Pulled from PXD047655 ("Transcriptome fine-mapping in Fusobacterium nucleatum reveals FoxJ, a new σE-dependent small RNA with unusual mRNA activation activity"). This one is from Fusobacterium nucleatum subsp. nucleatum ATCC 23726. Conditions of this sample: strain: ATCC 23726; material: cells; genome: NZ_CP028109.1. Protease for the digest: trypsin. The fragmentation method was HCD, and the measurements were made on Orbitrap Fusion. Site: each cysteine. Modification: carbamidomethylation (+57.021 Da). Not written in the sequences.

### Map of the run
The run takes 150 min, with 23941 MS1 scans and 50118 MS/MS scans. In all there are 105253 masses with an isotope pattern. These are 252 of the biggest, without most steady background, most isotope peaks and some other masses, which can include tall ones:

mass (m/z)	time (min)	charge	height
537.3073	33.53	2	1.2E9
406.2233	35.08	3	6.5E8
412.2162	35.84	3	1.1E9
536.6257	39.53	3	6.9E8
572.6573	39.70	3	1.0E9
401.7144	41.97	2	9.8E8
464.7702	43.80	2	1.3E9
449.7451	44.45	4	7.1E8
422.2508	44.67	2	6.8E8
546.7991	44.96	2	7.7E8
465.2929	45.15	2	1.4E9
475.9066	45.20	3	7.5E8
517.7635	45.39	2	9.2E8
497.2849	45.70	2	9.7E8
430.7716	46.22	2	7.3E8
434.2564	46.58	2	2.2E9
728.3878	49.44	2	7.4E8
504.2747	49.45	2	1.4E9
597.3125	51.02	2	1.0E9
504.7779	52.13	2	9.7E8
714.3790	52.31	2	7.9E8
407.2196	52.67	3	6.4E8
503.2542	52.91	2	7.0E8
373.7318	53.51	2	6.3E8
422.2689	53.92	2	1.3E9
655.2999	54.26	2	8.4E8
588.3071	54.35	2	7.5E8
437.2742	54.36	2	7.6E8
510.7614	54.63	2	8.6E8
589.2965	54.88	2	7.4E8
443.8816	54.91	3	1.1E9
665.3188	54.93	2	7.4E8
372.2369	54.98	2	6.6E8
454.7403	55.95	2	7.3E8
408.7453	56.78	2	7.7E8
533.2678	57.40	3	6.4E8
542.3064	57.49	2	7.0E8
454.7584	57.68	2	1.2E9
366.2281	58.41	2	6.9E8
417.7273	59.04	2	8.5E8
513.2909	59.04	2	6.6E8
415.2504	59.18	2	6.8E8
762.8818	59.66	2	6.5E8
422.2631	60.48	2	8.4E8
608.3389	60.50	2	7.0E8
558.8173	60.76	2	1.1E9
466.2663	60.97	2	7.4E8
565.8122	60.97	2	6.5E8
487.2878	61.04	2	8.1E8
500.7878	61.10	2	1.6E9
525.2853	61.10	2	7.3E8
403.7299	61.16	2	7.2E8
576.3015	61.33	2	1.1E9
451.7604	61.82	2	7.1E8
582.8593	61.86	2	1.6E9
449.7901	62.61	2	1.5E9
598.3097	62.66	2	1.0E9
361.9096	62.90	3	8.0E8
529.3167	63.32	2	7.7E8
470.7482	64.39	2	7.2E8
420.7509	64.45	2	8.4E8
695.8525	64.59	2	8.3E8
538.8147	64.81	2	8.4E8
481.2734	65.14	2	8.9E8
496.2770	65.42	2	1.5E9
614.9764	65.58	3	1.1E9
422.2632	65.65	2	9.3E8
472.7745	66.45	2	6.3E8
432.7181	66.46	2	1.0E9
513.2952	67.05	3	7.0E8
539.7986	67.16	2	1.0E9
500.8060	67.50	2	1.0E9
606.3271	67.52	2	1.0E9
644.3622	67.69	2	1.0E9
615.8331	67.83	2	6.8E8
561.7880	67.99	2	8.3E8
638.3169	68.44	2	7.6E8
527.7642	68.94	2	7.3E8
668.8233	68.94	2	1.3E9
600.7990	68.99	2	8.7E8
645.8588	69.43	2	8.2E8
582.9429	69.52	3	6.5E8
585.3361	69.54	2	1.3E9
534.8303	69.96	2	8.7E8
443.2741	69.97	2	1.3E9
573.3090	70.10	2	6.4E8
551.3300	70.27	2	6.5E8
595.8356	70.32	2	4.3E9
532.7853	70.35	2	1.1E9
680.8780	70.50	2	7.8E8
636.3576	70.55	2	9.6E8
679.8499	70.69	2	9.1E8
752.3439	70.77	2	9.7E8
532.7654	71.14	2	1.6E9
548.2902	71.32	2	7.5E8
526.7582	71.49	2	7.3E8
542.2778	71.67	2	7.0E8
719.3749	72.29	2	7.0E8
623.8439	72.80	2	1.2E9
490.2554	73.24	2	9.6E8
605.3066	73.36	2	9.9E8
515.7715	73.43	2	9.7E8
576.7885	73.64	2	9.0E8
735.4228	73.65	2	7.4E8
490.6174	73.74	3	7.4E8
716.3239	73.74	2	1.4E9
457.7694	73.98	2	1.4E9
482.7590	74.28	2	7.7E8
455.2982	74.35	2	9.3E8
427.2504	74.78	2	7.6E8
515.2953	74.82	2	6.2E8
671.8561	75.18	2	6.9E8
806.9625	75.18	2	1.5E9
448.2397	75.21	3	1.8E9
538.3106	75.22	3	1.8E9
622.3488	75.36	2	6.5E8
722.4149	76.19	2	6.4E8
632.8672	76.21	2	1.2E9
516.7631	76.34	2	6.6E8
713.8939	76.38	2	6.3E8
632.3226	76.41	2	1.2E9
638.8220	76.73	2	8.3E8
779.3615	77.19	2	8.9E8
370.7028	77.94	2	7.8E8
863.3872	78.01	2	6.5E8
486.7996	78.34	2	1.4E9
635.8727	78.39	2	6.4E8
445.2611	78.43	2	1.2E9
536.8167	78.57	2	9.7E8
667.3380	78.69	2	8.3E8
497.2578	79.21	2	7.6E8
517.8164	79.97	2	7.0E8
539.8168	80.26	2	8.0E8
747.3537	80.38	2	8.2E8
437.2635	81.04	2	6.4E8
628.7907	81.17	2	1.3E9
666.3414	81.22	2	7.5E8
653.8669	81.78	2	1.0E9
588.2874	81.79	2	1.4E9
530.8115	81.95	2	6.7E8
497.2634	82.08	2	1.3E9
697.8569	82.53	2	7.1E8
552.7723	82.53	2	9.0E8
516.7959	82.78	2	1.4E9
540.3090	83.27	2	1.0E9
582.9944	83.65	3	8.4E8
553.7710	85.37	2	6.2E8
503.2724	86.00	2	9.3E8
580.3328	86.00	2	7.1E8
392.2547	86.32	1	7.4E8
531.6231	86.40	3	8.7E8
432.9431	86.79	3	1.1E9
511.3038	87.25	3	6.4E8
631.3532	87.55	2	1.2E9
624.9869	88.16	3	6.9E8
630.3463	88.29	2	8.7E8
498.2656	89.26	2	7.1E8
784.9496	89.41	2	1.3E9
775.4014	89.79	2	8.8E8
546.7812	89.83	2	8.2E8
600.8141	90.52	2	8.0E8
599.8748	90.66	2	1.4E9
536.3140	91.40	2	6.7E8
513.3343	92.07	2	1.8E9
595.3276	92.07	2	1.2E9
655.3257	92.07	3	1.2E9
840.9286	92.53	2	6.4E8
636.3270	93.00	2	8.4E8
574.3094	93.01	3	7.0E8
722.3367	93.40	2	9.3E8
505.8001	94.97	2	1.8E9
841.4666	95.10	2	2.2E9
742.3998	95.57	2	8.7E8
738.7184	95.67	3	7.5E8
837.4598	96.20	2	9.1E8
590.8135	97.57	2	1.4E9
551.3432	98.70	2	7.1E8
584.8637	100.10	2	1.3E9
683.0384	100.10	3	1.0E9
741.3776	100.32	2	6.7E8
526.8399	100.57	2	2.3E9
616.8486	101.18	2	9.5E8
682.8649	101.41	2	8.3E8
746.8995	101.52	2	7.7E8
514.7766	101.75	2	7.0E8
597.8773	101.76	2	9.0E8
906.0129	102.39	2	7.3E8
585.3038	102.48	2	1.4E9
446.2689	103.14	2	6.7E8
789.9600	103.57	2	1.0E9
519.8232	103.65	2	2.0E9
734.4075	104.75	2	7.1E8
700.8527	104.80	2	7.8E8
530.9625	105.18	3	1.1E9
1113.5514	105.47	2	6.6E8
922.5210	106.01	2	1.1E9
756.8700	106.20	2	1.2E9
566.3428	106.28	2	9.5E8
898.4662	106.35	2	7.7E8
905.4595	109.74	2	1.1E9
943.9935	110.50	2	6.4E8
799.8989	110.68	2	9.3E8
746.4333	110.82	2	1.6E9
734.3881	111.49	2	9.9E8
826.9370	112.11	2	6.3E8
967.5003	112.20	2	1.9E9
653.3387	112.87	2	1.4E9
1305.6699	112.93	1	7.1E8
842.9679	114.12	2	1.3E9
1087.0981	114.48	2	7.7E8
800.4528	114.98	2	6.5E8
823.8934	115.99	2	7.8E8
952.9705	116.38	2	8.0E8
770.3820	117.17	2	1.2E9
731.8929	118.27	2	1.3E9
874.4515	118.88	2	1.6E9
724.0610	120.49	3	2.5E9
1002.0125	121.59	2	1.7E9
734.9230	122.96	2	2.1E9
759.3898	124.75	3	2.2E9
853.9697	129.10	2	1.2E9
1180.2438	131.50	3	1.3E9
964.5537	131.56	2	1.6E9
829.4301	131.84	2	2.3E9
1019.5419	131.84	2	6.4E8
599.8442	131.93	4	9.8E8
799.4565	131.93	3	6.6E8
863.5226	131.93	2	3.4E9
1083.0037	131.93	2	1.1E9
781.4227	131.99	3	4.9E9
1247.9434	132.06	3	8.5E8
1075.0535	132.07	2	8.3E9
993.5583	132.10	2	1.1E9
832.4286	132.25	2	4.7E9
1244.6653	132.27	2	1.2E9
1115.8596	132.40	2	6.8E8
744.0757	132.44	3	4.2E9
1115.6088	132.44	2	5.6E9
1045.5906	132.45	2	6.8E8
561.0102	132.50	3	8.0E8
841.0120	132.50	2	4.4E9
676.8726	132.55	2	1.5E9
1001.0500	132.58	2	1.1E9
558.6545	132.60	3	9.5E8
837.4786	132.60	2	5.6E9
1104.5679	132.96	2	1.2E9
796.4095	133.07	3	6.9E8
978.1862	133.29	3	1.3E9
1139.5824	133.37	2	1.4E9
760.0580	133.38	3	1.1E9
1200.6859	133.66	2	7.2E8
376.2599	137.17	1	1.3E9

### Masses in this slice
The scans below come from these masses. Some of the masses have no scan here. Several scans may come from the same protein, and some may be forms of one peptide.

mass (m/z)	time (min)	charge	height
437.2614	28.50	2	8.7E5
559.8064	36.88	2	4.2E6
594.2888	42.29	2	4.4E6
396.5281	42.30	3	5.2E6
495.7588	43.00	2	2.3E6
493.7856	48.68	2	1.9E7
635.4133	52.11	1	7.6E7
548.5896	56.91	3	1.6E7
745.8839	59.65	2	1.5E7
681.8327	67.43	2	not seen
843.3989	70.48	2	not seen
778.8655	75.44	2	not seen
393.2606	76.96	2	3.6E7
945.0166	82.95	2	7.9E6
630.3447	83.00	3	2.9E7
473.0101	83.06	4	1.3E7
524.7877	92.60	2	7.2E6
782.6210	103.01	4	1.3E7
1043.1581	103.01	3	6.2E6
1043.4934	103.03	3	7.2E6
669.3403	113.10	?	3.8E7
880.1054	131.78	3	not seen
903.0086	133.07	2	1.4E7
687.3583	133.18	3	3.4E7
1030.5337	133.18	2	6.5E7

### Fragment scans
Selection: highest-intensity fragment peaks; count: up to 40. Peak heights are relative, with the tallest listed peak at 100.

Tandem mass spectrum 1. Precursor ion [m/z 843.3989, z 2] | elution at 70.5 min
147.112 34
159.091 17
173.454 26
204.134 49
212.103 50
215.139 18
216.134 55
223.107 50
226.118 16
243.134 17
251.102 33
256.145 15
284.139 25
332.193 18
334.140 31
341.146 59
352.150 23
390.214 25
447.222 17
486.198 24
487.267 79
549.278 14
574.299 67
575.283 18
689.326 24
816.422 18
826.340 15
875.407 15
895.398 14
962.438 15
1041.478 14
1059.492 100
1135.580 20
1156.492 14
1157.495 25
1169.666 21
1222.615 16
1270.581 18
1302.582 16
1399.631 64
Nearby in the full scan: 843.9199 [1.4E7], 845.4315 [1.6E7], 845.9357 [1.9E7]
Proposed peptide: ASKPNEPSWDSPWGK (99%)
Source protein: Cysteine--tRNA ligase (cysS, Q8RIK9)
Ion assignments:
  147.112 y1 +K
  204.134 y2 +G
  390.214 y3 +W
  487.267 y4 +P
  574.299 y5 +S
  689.326 y6 +D
  875.407 y7 +W
  962.438 y8 +S
  1059.492 y9 +P
  1302.582 y11 +NE
  1399.631 y12 +P
  1041.478 y9-H2O
  212.103 int PN
  216.134 int SK
  256.145 int PW-CO
  284.139 int PW
  341.146 int PNE
  486.198 int PSWD
  159.091 Imm-W

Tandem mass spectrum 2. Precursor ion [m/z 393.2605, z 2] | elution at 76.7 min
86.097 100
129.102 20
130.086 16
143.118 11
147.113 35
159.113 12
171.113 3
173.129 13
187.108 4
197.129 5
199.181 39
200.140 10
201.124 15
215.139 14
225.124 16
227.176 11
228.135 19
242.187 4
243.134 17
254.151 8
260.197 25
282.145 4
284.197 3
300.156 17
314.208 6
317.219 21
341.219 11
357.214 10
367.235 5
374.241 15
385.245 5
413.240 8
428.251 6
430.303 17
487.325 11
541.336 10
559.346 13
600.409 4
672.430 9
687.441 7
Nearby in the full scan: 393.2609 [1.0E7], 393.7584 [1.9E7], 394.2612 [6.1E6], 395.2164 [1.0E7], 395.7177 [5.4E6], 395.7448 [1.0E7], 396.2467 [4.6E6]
Proposed peptide: LLELGIK (85%); IIELGLK (5%); LIELGLK (5%)
The sequence fits with Ile and with Leu.
Source protein: Cysteine--tRNA ligase (cysS, Q8RIK9)
Ion assignments under the best match:
  147.113 y1 +K
  260.197 y2 +I
  317.219 y3 +G
  430.303 y4 +L
  559.346 y5 +E
  672.430 y6 +L
  227.176 b2 +LL
  129.102 y1-H2O
  130.086 y1-NH3
  242.187 y2-H2O
  541.336 y5-H2O
  199.181 a2
  143.118 int LG-CO
  171.113 int LG
  215.139 int LE-CO
  225.124 int LE-H2O
  243.134 int LE
  282.145 int ELG-H2O
  284.197 int LGI
  300.156 int ELG
  413.240 int LELG
  86.097 Imm-L/I

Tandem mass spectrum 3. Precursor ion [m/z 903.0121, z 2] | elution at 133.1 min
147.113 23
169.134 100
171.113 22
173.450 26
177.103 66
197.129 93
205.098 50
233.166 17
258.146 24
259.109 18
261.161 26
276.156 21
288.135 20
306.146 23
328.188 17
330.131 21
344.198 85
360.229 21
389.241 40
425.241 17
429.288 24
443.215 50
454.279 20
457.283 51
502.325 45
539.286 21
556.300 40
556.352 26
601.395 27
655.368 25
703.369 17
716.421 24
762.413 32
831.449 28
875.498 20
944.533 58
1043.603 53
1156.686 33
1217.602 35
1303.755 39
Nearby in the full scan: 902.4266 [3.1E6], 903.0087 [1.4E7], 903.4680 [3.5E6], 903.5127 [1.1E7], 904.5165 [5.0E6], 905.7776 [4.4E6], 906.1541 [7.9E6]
Proposed peptide: GFTPVFLVLDDVLLEK (99%)
Source protein: DUF4253 domain-containing protein (HMPREF0397_0221, D5RAI6)
Ion assignments:
  147.113 y1 +K
  276.156 y2 +E
  389.241 y3 +L
  502.325 y4 +L
  601.395 y5 +V
  716.421 y6 +D
  831.449 y7 +D
  944.533 y8 +L
  1043.603 y9 +V
  1156.686 y10 +L
  1303.755 y11 +F
  205.098 b2 +GF
  306.146 b3 +T
  258.146 y2-H2O
  288.135 b3-H2O
  177.103 a2
  169.134 int PV-CO
  197.129 int PV
  233.166 int FL-CO
  261.161 int FL
  328.188 int VLD
  330.131 int DDV
  344.198 int PVF
  360.229 int VFL
  443.215 int VLDD
  457.283 int PVFL
  556.352 int PVFLV

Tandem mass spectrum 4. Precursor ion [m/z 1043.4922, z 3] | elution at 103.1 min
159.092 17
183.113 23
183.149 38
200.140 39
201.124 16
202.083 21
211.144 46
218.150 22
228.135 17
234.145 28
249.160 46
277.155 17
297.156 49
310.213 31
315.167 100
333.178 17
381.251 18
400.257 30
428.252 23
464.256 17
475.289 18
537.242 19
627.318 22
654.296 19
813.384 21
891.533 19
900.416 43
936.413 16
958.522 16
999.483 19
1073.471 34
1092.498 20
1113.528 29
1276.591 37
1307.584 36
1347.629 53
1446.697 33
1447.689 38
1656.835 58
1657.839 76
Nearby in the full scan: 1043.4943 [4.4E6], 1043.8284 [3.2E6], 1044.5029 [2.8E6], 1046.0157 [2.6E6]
Proposed peptide: YLGDSFDIHGGGLDLIFPHHENEMAQSK with an M+1 precursor (60%)
Source protein: Cysteine--tRNA ligase (cysS, Q8RIK9), if the peptide is right
Ion assignments:
  234.145 y2 +SK
  936.413 y8
  1073.471 y9 +H
  537.242 y9++
  1307.584 y11 +PH
  654.296 y11++
  277.155 b2 +YL
  249.160 a2
  228.135 int GGL

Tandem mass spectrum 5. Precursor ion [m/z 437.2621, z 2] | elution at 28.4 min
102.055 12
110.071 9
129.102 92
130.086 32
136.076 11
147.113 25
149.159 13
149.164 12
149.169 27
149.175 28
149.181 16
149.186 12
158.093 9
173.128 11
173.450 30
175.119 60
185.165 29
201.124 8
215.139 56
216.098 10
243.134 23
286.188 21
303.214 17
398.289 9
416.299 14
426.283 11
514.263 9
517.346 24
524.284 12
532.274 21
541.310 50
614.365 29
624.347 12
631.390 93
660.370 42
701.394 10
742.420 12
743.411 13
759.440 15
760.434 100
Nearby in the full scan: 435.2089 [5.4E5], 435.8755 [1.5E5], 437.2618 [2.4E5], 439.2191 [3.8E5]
Proposed peptide: IENTLKR (98%)
Source protein: Cysteine--tRNA ligase (cysS, Q8RIK9)
Ion assignments:
  175.119 y1 +R
  303.214 y2 +K
  416.299 y3 +L
  517.346 y4 +T
  631.390 y5 +N
  760.434 y6 +E
  243.134 b2 +IE
  158.093 y1-NH3
  286.188 y2-NH3
  398.289 y3-H2O
  614.365 y5-NH3
  742.420 y6-H2O
  743.411 y6-NH3
  215.139 a2
  216.098 int NT
  102.055 Imm-E

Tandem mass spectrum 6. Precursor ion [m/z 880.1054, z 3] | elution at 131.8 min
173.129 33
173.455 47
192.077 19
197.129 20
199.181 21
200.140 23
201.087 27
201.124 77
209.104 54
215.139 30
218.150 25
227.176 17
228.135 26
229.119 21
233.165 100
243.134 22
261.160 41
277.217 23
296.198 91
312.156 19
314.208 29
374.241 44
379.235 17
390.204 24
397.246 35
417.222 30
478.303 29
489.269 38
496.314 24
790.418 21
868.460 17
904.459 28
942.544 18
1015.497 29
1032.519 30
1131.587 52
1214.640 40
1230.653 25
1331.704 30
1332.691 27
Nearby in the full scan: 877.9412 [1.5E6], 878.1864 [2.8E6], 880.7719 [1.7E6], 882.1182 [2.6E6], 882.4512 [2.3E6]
Proposed peptide: FIEAMDEDFNTAQALGHIFELVK (60%)
Source protein: Cysteine--tRNA ligase (cysS, Q8RIK9) (or a close relative), if the peptide is right
Ion assignments:
  942.544 y8
  261.160 b2 +FI
  390.204 b3 +E
  1015.497 y18-NH3++
  233.165 a2
Another precursor seems to contribute: ISILTVVQNMAVDGVAK, 2+, precursor 879.50. Ions: b2 201.124, y2 218.150, b3 314.208, y4 374.241, y5 489.269, y8 790.418, y9 904.459, y10 1032.519, y11 1131.587, y12 1230.653, y13 1331.704

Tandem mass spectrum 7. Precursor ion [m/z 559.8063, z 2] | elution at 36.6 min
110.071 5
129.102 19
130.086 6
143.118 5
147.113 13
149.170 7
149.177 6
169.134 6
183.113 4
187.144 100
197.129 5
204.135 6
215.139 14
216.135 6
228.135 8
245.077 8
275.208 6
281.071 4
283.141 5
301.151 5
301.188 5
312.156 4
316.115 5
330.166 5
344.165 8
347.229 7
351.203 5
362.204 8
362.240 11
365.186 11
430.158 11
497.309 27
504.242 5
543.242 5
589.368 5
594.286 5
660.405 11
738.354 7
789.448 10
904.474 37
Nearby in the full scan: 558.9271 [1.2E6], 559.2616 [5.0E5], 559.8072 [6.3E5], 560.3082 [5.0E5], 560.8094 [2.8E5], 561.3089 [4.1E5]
Proposed peptide: TLDEANISKK (99%)
Source protein: Cysteine--tRNA ligase (cysS, Q8RIK9)
Ion assignments:
  147.113 y1 +K
  275.208 y2 +K
  362.240 y3 +S
  589.368 y5 +NI
  660.405 y6 +A
  789.448 y7 +E
  904.474 y8 +D
  215.139 b2 +TL
  330.166 b3 +D
  129.102 y1-H2O
  130.086 y1-NH3
  197.129 b2-H2O
  312.156 b3-H2O
  187.144 a2
  216.135 int SK
  228.135 int NI
  245.077 int DE
  316.115 int DEA
  430.158 int DEAN

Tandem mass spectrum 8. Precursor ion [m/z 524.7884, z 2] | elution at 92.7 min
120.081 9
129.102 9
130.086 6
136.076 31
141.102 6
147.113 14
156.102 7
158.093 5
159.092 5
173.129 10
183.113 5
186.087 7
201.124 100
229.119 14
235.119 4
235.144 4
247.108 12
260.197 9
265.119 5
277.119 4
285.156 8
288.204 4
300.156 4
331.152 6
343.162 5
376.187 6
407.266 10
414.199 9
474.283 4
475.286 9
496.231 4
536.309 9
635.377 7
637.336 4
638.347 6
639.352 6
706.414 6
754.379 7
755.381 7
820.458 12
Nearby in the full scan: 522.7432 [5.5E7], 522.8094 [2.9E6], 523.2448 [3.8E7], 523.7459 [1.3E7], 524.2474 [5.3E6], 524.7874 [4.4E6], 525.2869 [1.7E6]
Proposed peptide: DINAVEFLK (99%)
Source protein: DUF4253 domain-containing protein (HMPREF0397_0221, D5RAI6)
Ion assignments:
  147.113 y1 +K
  260.197 y2 +L
  407.266 y3 +F
  536.309 y4 +E
  635.377 y5 +V
  706.414 y6 +A
  820.458 y7 +N
  229.119 b2 +DI
  343.162 b3 +N
  414.199 b4 +A
  129.102 y1-H2O
  130.086 y1-NH3
  201.124 a2
  158.093 int NA-CO
  186.087 int NA
  277.119 int EF
  285.156 int NAV
  300.156 int AVE
  376.187 int VEF
  120.081 Imm-F

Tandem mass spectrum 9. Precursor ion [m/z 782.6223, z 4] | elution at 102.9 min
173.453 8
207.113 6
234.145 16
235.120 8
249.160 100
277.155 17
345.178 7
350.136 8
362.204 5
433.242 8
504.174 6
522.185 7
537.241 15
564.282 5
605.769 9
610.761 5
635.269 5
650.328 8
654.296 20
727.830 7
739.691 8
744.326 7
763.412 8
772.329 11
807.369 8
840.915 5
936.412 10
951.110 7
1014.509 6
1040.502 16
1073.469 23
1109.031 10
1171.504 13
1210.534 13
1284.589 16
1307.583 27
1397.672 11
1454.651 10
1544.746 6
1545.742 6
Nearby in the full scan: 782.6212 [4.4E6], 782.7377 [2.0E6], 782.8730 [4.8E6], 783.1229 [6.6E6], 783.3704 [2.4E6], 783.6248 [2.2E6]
Proposed peptide: YLGDSFDIHGGGLDLIFPHHENEMAQSK (98%)
Source protein: Cysteine--tRNA ligase (cysS, Q8RIK9)
Ion assignments:
  234.145 y2 +SK
  362.204 y3 +Q
  433.242 y4 +A
  564.282 y5 +M
  807.369 y7 +NE
  936.412 y8 +E
  1073.469 y9 +H
  537.241 y9++
  1210.534 y10 +H
  605.769 y10++
  1307.583 y11 +P
  654.296 y11++
  1454.651 y12 +F
  727.830 y12++
  840.915 y14++ +LI
  1040.502 y19++
  1109.031 y20++ +H
  739.691 y20+++
  951.110 y26+++
  277.155 b2 +YL
  345.178 y3-NH3
  249.160 a2
  235.120 int PH
  350.136 int DSF
  504.174 int ENEM

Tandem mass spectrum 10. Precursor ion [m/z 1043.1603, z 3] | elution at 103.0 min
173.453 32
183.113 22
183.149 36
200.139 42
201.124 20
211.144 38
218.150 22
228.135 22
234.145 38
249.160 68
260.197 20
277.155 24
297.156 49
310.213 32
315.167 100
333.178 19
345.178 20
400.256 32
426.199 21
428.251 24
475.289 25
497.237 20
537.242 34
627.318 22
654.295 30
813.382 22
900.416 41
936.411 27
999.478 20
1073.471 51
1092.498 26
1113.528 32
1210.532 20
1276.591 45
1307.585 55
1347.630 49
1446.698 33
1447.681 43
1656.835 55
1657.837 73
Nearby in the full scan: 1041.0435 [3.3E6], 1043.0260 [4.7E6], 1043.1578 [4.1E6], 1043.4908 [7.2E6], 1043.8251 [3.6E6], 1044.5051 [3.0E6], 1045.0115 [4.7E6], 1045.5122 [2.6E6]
Same neutral mass as scan 9, in a different charge state and at about the same time. Recurring here: that scan's b2, y2, y8, y9, y9++, y10, y11 and y11++.
Proposed peptide: YLGDSFDIHGGGLDLIFPHHENEMAQSK (60%)
Source protein: Cysteine--tRNA ligase (cysS, Q8RIK9), if the peptide is right
Ion assignments:
  234.145 y2 +SK
  936.411 y8
  1073.471 y9 +H
  537.242 y9++
  1210.532 y10 +H
  1307.585 y11 +P
  654.295 y11++
  277.155 b2 +YL
  1447.681 b26++
  345.178 y3-NH3
  249.160 a2
  228.135 int GGL
Another precursor seems to contribute: ISNLPIVAYNVSGEYSMVK, 2+, precursor 1042.54. Ions: b2 201.124, b3 315.167, b4 428.251, y5 627.318, y7 813.382, y8 900.416, y9 999.478, y10 1113.528, y11 1276.591, y12 1347.630, y13 1446.698, y15 1656.835

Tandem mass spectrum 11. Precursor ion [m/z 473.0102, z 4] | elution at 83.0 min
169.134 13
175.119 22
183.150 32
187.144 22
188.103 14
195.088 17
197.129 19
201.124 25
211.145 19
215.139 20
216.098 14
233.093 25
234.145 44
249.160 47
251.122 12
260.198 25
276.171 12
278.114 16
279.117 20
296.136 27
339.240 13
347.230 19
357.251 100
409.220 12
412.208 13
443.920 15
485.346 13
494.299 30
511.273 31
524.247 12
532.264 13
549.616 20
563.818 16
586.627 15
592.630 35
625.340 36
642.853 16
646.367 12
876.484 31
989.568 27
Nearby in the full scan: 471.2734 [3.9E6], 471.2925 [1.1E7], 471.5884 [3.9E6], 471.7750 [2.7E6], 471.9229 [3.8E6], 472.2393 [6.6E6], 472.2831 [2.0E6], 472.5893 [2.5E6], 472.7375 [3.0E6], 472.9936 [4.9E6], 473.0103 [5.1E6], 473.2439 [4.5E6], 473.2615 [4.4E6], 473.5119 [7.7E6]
Proposed peptide: IYNTLTGHLDEFKPLK (90%)
Source protein: Cysteine--tRNA ligase (cysS, Q8RIK9)
Ion assignments:
  260.198 y2 +LK
  357.251 y3 +P
  485.346 y4 +K
  876.484 y7 +DEF
  989.568 y8 +L
  563.818 y9++ +H
  642.853 y11++ +TG
  339.240 y3-H2O
  249.160 a2
  296.136 int TGH
  409.220 int LTGH

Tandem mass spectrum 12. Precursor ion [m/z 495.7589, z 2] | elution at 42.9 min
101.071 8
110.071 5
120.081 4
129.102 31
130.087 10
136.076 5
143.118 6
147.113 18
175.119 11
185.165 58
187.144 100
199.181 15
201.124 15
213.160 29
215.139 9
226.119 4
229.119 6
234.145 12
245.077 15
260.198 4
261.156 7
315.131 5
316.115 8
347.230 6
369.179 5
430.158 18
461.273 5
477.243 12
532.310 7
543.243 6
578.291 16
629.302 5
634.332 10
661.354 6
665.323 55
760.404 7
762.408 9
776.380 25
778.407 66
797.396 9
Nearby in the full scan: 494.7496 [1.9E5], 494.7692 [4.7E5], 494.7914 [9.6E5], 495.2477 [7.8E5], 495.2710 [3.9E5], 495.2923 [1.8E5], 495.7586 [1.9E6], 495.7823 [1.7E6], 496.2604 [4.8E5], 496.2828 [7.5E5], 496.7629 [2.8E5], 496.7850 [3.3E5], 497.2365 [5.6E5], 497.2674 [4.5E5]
Relative to scan 7, this peptide measures about 128.09 Da lighter. Shared peaks include scan 7's b2 and y1. Shifted by that mass: scan 7's y3 to 234.145 (y2 here), y5 to 461.273 (y4 here), y6 to 532.310 (y5 here), y7 to 661.354 (y6 here), y8 to 776.380 (y7 here).
Proposed peptide: TLDEANISK (99%)
Source protein: Cysteine--tRNA ligase (cysS, Q8RIK9)
Ion assignments:
  147.113 y1 +K
  234.145 y2 +S
  347.230 y3 +I
  461.273 y4 +N
  532.310 y5 +A
  661.354 y6 +E
  776.380 y7 +D
  215.139 b2 +TL
  129.102 y1-H2O
  130.087 y1-NH3
  187.144 a2
  315.131 int EAN
  316.115 int DEA
  430.158 int DEAN

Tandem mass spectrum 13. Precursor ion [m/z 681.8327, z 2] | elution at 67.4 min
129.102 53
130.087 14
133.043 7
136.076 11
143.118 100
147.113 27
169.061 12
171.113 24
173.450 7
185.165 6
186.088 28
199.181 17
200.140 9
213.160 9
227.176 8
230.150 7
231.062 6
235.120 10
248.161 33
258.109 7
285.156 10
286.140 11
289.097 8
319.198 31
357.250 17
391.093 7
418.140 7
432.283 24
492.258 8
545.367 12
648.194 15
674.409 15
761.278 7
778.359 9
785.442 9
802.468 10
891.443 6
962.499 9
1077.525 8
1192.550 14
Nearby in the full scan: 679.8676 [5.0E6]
Proposed peptide: GIDDCQELLATK (99%)
Source protein: Cysteine--tRNA ligase (cysS, Q8RIK9)
Ion assignments:
  147.113 y1 +K
  248.161 y2 +T
  319.198 y3 +A
  432.283 y4 +L
  545.367 y5 +L
  674.409 y6 +E
  802.468 y7 +Q
  962.499 y8 +C
  1077.525 y9 +D
  1192.550 y10 +D
  171.113 b2 +GI
  286.140 b3 +D
  129.102 y1-H2O
  130.087 y1-NH3
  230.150 y2-H2O
  785.442 y7-NH3
  143.118 a2
  199.181 int LL-CO
  227.176 int LL
  231.062 int DD
  258.109 int QE
  289.097 int CQ
  391.093 int DDC
  418.140 int CQE
  133.043 Imm-C(cam)

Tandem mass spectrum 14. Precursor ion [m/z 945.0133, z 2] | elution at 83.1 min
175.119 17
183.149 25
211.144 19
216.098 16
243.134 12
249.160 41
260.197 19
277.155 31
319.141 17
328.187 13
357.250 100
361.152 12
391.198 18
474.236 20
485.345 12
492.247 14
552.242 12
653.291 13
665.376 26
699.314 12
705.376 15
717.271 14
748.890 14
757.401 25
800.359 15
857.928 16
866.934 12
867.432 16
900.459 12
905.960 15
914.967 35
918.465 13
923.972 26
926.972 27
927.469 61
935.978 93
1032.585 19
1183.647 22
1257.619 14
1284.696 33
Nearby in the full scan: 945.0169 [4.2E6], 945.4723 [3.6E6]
The same neutral mass as scan 11, in a different charge state and at about the same time. Recurring here: scan 11's y2, y3 and y4.
Proposed peptide: IYNTLTGHLDEFKPLK (99%)
Source protein: Cysteine--tRNA ligase (cysS, Q8RIK9)
Ion assignments:
  260.197 y2 +LK
  357.250 y3 +P
  485.345 y4 +K
  1183.647 y10
  1284.696 y11 +T
  277.155 b2 +IY
  391.198 b3 +N
  492.247 b4 +T
  900.459 b8
  1257.619 b11 +LDE
  474.236 b4-H2O
  249.160 a2

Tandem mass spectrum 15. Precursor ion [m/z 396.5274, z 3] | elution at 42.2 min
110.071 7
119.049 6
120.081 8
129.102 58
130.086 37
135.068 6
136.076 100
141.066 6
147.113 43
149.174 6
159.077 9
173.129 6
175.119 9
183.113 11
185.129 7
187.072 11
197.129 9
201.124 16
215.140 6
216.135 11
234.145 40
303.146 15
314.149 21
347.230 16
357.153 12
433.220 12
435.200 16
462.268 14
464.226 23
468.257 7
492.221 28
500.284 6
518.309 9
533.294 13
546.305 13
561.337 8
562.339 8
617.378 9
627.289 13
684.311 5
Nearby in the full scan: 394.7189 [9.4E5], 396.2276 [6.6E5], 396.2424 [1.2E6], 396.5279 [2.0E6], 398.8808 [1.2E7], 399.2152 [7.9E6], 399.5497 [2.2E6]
Proposed peptide: YRDGYGELSK (99%)
Source protein: Cysteine--tRNA ligase (cysS, Q8RIK9)
Ion assignments:
  147.113 y1 +K
  234.145 y2 +S
  347.230 y3 +L
  533.294 y5 +GE
  435.200 b3 +YRD
  492.221 b4 +G
  129.102 y1-H2O
  130.086 y1-NH3
  216.135 y2-H2O
  303.146 b2-NH3
  464.226 a4
  159.077 int GE-CO
  173.129 int LS-CO
  183.113 int LS-H2O
  187.072 int GE
  201.124 int LS
  136.076 Imm-Y

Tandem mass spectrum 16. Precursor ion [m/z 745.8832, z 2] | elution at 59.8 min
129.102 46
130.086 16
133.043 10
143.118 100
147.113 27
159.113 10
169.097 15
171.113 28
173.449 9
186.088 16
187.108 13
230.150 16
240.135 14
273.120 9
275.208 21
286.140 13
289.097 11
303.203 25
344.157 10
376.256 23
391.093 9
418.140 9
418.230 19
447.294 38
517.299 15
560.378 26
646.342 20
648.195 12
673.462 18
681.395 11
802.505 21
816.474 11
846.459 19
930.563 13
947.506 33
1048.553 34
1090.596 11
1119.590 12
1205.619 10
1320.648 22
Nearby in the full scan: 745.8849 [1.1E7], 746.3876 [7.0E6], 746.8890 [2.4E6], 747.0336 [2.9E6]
Against scan 13, the neutral mass is about 128.10 Da heavier. Recurring here: scan 13's b2, b3 and y1. Moved by the same mass: scan 13's y2 to 376.256 (y3 here), y3 to 447.294 (y4 here), y4 to 560.378 (y5 here), y5 to 673.462 (y6 here), y6 to 802.505 (y7 here).
Proposed peptide: GIDDCQELLATKK (99%)
Source protein: Cysteine--tRNA ligase (cysS, Q8RIK9)
Ion assignments:
  147.113 y1 +K
  275.208 y2 +K
  376.256 y3 +T
  447.294 y4 +A
  560.378 y5 +L
  673.462 y6 +L
  802.505 y7 +E
  930.563 y8 +Q
  1090.596 y9 +C
  1205.619 y10 +D
  1320.648 y11 +D
  171.113 b2 +GI
  286.140 b3 +D
  129.102 y1-H2O
  130.086 y1-NH3
  143.118 a2
  230.150 int TK
  289.097 int CQ
  391.093 int DDC
  418.140 int CQE
  133.043 Imm-C(cam)

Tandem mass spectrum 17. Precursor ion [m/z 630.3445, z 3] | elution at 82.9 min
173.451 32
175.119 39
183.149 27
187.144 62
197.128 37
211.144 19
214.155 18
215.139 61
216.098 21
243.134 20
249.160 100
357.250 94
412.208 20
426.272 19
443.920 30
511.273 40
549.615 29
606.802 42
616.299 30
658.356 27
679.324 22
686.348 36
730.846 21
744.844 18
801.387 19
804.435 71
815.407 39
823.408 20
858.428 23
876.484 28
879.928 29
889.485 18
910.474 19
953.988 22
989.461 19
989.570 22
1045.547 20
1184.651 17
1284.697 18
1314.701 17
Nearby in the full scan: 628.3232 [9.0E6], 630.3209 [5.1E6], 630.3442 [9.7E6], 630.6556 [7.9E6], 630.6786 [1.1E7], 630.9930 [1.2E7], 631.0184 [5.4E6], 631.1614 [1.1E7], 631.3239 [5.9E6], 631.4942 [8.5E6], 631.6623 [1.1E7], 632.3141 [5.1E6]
Same neutral mass as scan 11, in a different charge state and at about the same time. Recurring here: that scan's y3, y7 and y8.
Proposed peptide: IYNTLTGHLDEFKPLK (90%)
Source protein: Cysteine--tRNA ligase (cysS, Q8RIK9)
Ion assignments:
  357.250 y3 +PLK
  876.484 y7
  989.570 y8 +L
  1284.697 y11 +TGH
  249.160 a2

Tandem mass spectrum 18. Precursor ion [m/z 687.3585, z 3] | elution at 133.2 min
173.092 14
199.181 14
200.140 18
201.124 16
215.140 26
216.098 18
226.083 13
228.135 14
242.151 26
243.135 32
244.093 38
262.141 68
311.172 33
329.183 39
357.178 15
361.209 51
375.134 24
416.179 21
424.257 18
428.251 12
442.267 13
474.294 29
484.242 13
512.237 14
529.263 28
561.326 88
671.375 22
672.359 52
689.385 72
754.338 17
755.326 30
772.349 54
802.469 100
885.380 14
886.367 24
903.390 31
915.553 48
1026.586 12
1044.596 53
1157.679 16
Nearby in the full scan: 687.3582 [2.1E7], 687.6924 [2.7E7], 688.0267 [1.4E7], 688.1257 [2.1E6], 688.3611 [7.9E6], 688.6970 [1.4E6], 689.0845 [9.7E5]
Proposed peptide: ATENINEMIEIIQSLVDK (99%)
Source protein: Cysteine--tRNA ligase (cysS, Q8RIK9)
Ion assignments:
  262.141 y2 +DK
  361.209 y3 +V
  474.294 y4 +L
  561.326 y5 +S
  689.385 y6 +Q
  802.469 y7 +I
  915.553 y8 +I
  1044.596 y9 +E
  1157.679 y10 +I
  173.092 b2 +AT
  416.179 b4 +EN
  529.263 b5 +I
  772.349 b7 +NE
  903.390 b8 +M
  671.375 y6-H2O
  672.359 y6-NH3
  1026.586 y9-H2O
  512.237 b5-NH3
  754.338 b7-H2O
  755.326 b7-NH3
  885.380 b8-H2O
  886.367 b8-NH3
  200.140 int NI-CO
  201.124 int SL
  215.140 int IE-CO
  216.098 int QS
  226.083 int EN-H2O
  228.135 int NI
  242.151 int IQ
  243.135 int IE
  244.093 int EN
  311.172 int IQS-H2O
  329.183 int IQS
  357.178 int ENI
  375.134 int NEM
  428.251 int QSLV
  442.267 int IIQS

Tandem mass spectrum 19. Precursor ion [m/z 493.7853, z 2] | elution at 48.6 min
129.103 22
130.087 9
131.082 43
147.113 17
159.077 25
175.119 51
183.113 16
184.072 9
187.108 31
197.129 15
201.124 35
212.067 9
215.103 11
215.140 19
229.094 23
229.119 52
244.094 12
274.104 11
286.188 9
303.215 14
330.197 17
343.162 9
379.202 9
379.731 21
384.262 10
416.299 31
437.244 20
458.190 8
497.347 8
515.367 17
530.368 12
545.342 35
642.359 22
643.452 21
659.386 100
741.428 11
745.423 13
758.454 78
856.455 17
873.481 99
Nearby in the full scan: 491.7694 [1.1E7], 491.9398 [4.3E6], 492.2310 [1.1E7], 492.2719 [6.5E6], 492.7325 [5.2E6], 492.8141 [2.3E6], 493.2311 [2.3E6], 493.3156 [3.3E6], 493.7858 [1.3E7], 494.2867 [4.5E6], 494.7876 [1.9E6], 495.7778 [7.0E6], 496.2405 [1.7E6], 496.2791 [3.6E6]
Proposed peptide: IDVNEIKR (99%)
Source protein: Cysteine--tRNA ligase (cysS, Q8RIK9)
Ion assignments:
  175.119 y1 +R
  303.215 y2 +K
  416.299 y3 +I
  545.342 y4 +E
  659.386 y5 +N
  330.197 y5++
  758.454 y6 +V
  379.731 y6++
  873.481 y7 +D
  437.244 y7++
  229.119 b2 +ID
  286.188 y2-NH3
  642.359 y5-NH3
  741.428 y6-NH3
  856.455 y7-NH3
  201.124 a2
  187.108 int DV-CO
  215.103 int DV
  244.094 int NE
  343.162 int VNE
  458.190 int DVNE

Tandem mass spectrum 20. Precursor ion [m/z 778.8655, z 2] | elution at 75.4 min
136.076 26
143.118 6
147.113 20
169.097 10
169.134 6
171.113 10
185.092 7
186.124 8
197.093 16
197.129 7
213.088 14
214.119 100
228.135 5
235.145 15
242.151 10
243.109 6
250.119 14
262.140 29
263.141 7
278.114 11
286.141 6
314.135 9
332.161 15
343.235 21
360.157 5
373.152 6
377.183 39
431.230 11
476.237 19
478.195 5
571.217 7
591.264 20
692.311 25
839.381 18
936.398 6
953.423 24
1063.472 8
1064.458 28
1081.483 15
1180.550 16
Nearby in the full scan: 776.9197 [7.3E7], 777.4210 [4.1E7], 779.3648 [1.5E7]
Proposed peptide: VNYVQNFTDVDDK (99%)
Source protein: Cysteine--tRNA ligase (cysS, Q8RIK9)
Ion assignments:
  147.113 y1 +K
  262.140 y2 +D
  476.237 y4 +VD
  591.264 y5 +D
  692.311 y6 +T
  839.381 y7 +F
  953.423 y8 +N
  214.119 b2 +VN
  377.183 b3 +Y
  936.398 y8-NH3
  197.093 b2-NH3
  360.157 b3-NH3
  186.124 a2
  228.135 int VQ
  235.145 int YV-CO
  243.109 int QN
  250.119 int NY-CO
  263.141 int YV
  278.114 int NY
  478.195 int NFTD
  136.076 Imm-Y

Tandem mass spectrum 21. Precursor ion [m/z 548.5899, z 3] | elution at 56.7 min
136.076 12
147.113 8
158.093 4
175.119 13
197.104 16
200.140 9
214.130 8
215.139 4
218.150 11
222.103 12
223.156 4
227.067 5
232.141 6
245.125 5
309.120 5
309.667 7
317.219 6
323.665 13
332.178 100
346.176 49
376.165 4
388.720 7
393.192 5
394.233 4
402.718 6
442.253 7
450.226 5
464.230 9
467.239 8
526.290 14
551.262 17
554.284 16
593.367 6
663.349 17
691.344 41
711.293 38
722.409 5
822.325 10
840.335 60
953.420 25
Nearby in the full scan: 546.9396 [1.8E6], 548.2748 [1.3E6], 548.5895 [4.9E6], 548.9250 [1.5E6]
Proposed peptide: GRPGWHIECSAMSR (99%)
Source protein: Cysteine--tRNA ligase (cysS, Q8RIK9)
Ion assignments:
  175.119 y1 +R
  393.192 y3 +MS
  464.230 y4 +A
  551.262 y5 +S
  711.293 y6 +C
  840.335 y7 +E
  953.420 y8 +I
  214.130 b2 +GR
  554.284 b5 +PGW
  691.344 b6 +H
  346.176 b6++
  402.718 b7++ +I
  467.239 b8++ +E
  158.093 y1-NH3
  245.125 y2-NH3
  376.165 y3-NH3
  822.325 y7-H2O
  197.104 b2-NH3
  526.290 a5
  663.349 a6

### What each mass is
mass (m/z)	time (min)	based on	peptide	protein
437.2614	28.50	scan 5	IENTLKR	cysS
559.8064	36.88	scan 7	TLDEANISKK	cysS
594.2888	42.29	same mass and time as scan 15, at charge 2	YRDGYGELSK	cysS
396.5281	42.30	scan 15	YRDGYGELSK	cysS
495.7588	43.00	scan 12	TLDEANISK	cysS
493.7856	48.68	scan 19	IDVNEIKR	cysS
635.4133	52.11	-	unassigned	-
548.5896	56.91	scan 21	GRPGWHIECSAMSR	cysS
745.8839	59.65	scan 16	GIDDCQELLATKK	cysS
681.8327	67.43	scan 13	GIDDCQELLATK	cysS
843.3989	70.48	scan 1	ASKPNEPSWDSPWGK	cysS
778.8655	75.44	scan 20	VNYVQNFTDVDDK	cysS
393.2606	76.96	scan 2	LLELGIK	cysS
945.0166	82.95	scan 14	IYNTLTGHLDEFKPLK	cysS
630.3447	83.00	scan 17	IYNTLTGHLDEFKPLK	cysS
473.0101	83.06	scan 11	IYNTLTGHLDEFKPLK	cysS
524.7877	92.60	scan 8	DINAVEFLK	DUF4253 domain-containing protein (D5RAI6)
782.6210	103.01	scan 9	YLGDSFDIHGGGLDLIFPHHENEMAQSK	cysS
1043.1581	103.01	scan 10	YLGDSFDIHGGGLDLIFPHHENEMAQSK (uncertain)	cysS, if the peptide is right
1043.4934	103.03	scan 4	YLGDSFDIHGGGLDLIFPHHENEMAQSK with an M+1 precursor (uncertain)	cysS, if the peptide is right
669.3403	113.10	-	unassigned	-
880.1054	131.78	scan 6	FIEAMDEDFNTAQALGHIFELVK (uncertain)	cysS (or a close relative), if the peptide is right
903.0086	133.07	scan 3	GFTPVFLVLDDVLLEK	DUF4253 domain-containing protein (D5RAI6)
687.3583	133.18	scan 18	ATENINEMIEIIQSLVDK	cysS
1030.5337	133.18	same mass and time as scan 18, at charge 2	ATENINEMIEIIQSLVDK	cysS

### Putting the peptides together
- Scans 1, 2, 5, 7, 9, 11, 12, 13, 14, 15, 16, 17, 18, 19, 20 and 21: 14 peptides of Cysteine--tRNA ligase (cysS, Q8RIK9). These scans cover residues 4-19, 61-73, 115-132, 149-158, 170-177, 187-215, 217-244, 320-326, 337-349, 382-391 and 455-461 of its 473 residues. Scans 4, 6 and 10 may belong here too.
- Scans 3 and 8: 2 peptides of DUF4253 domain-containing protein (HMPREF0397_0221, D5RAI6). These scans cover residues 41-56 and 82-90 of its 241 residues.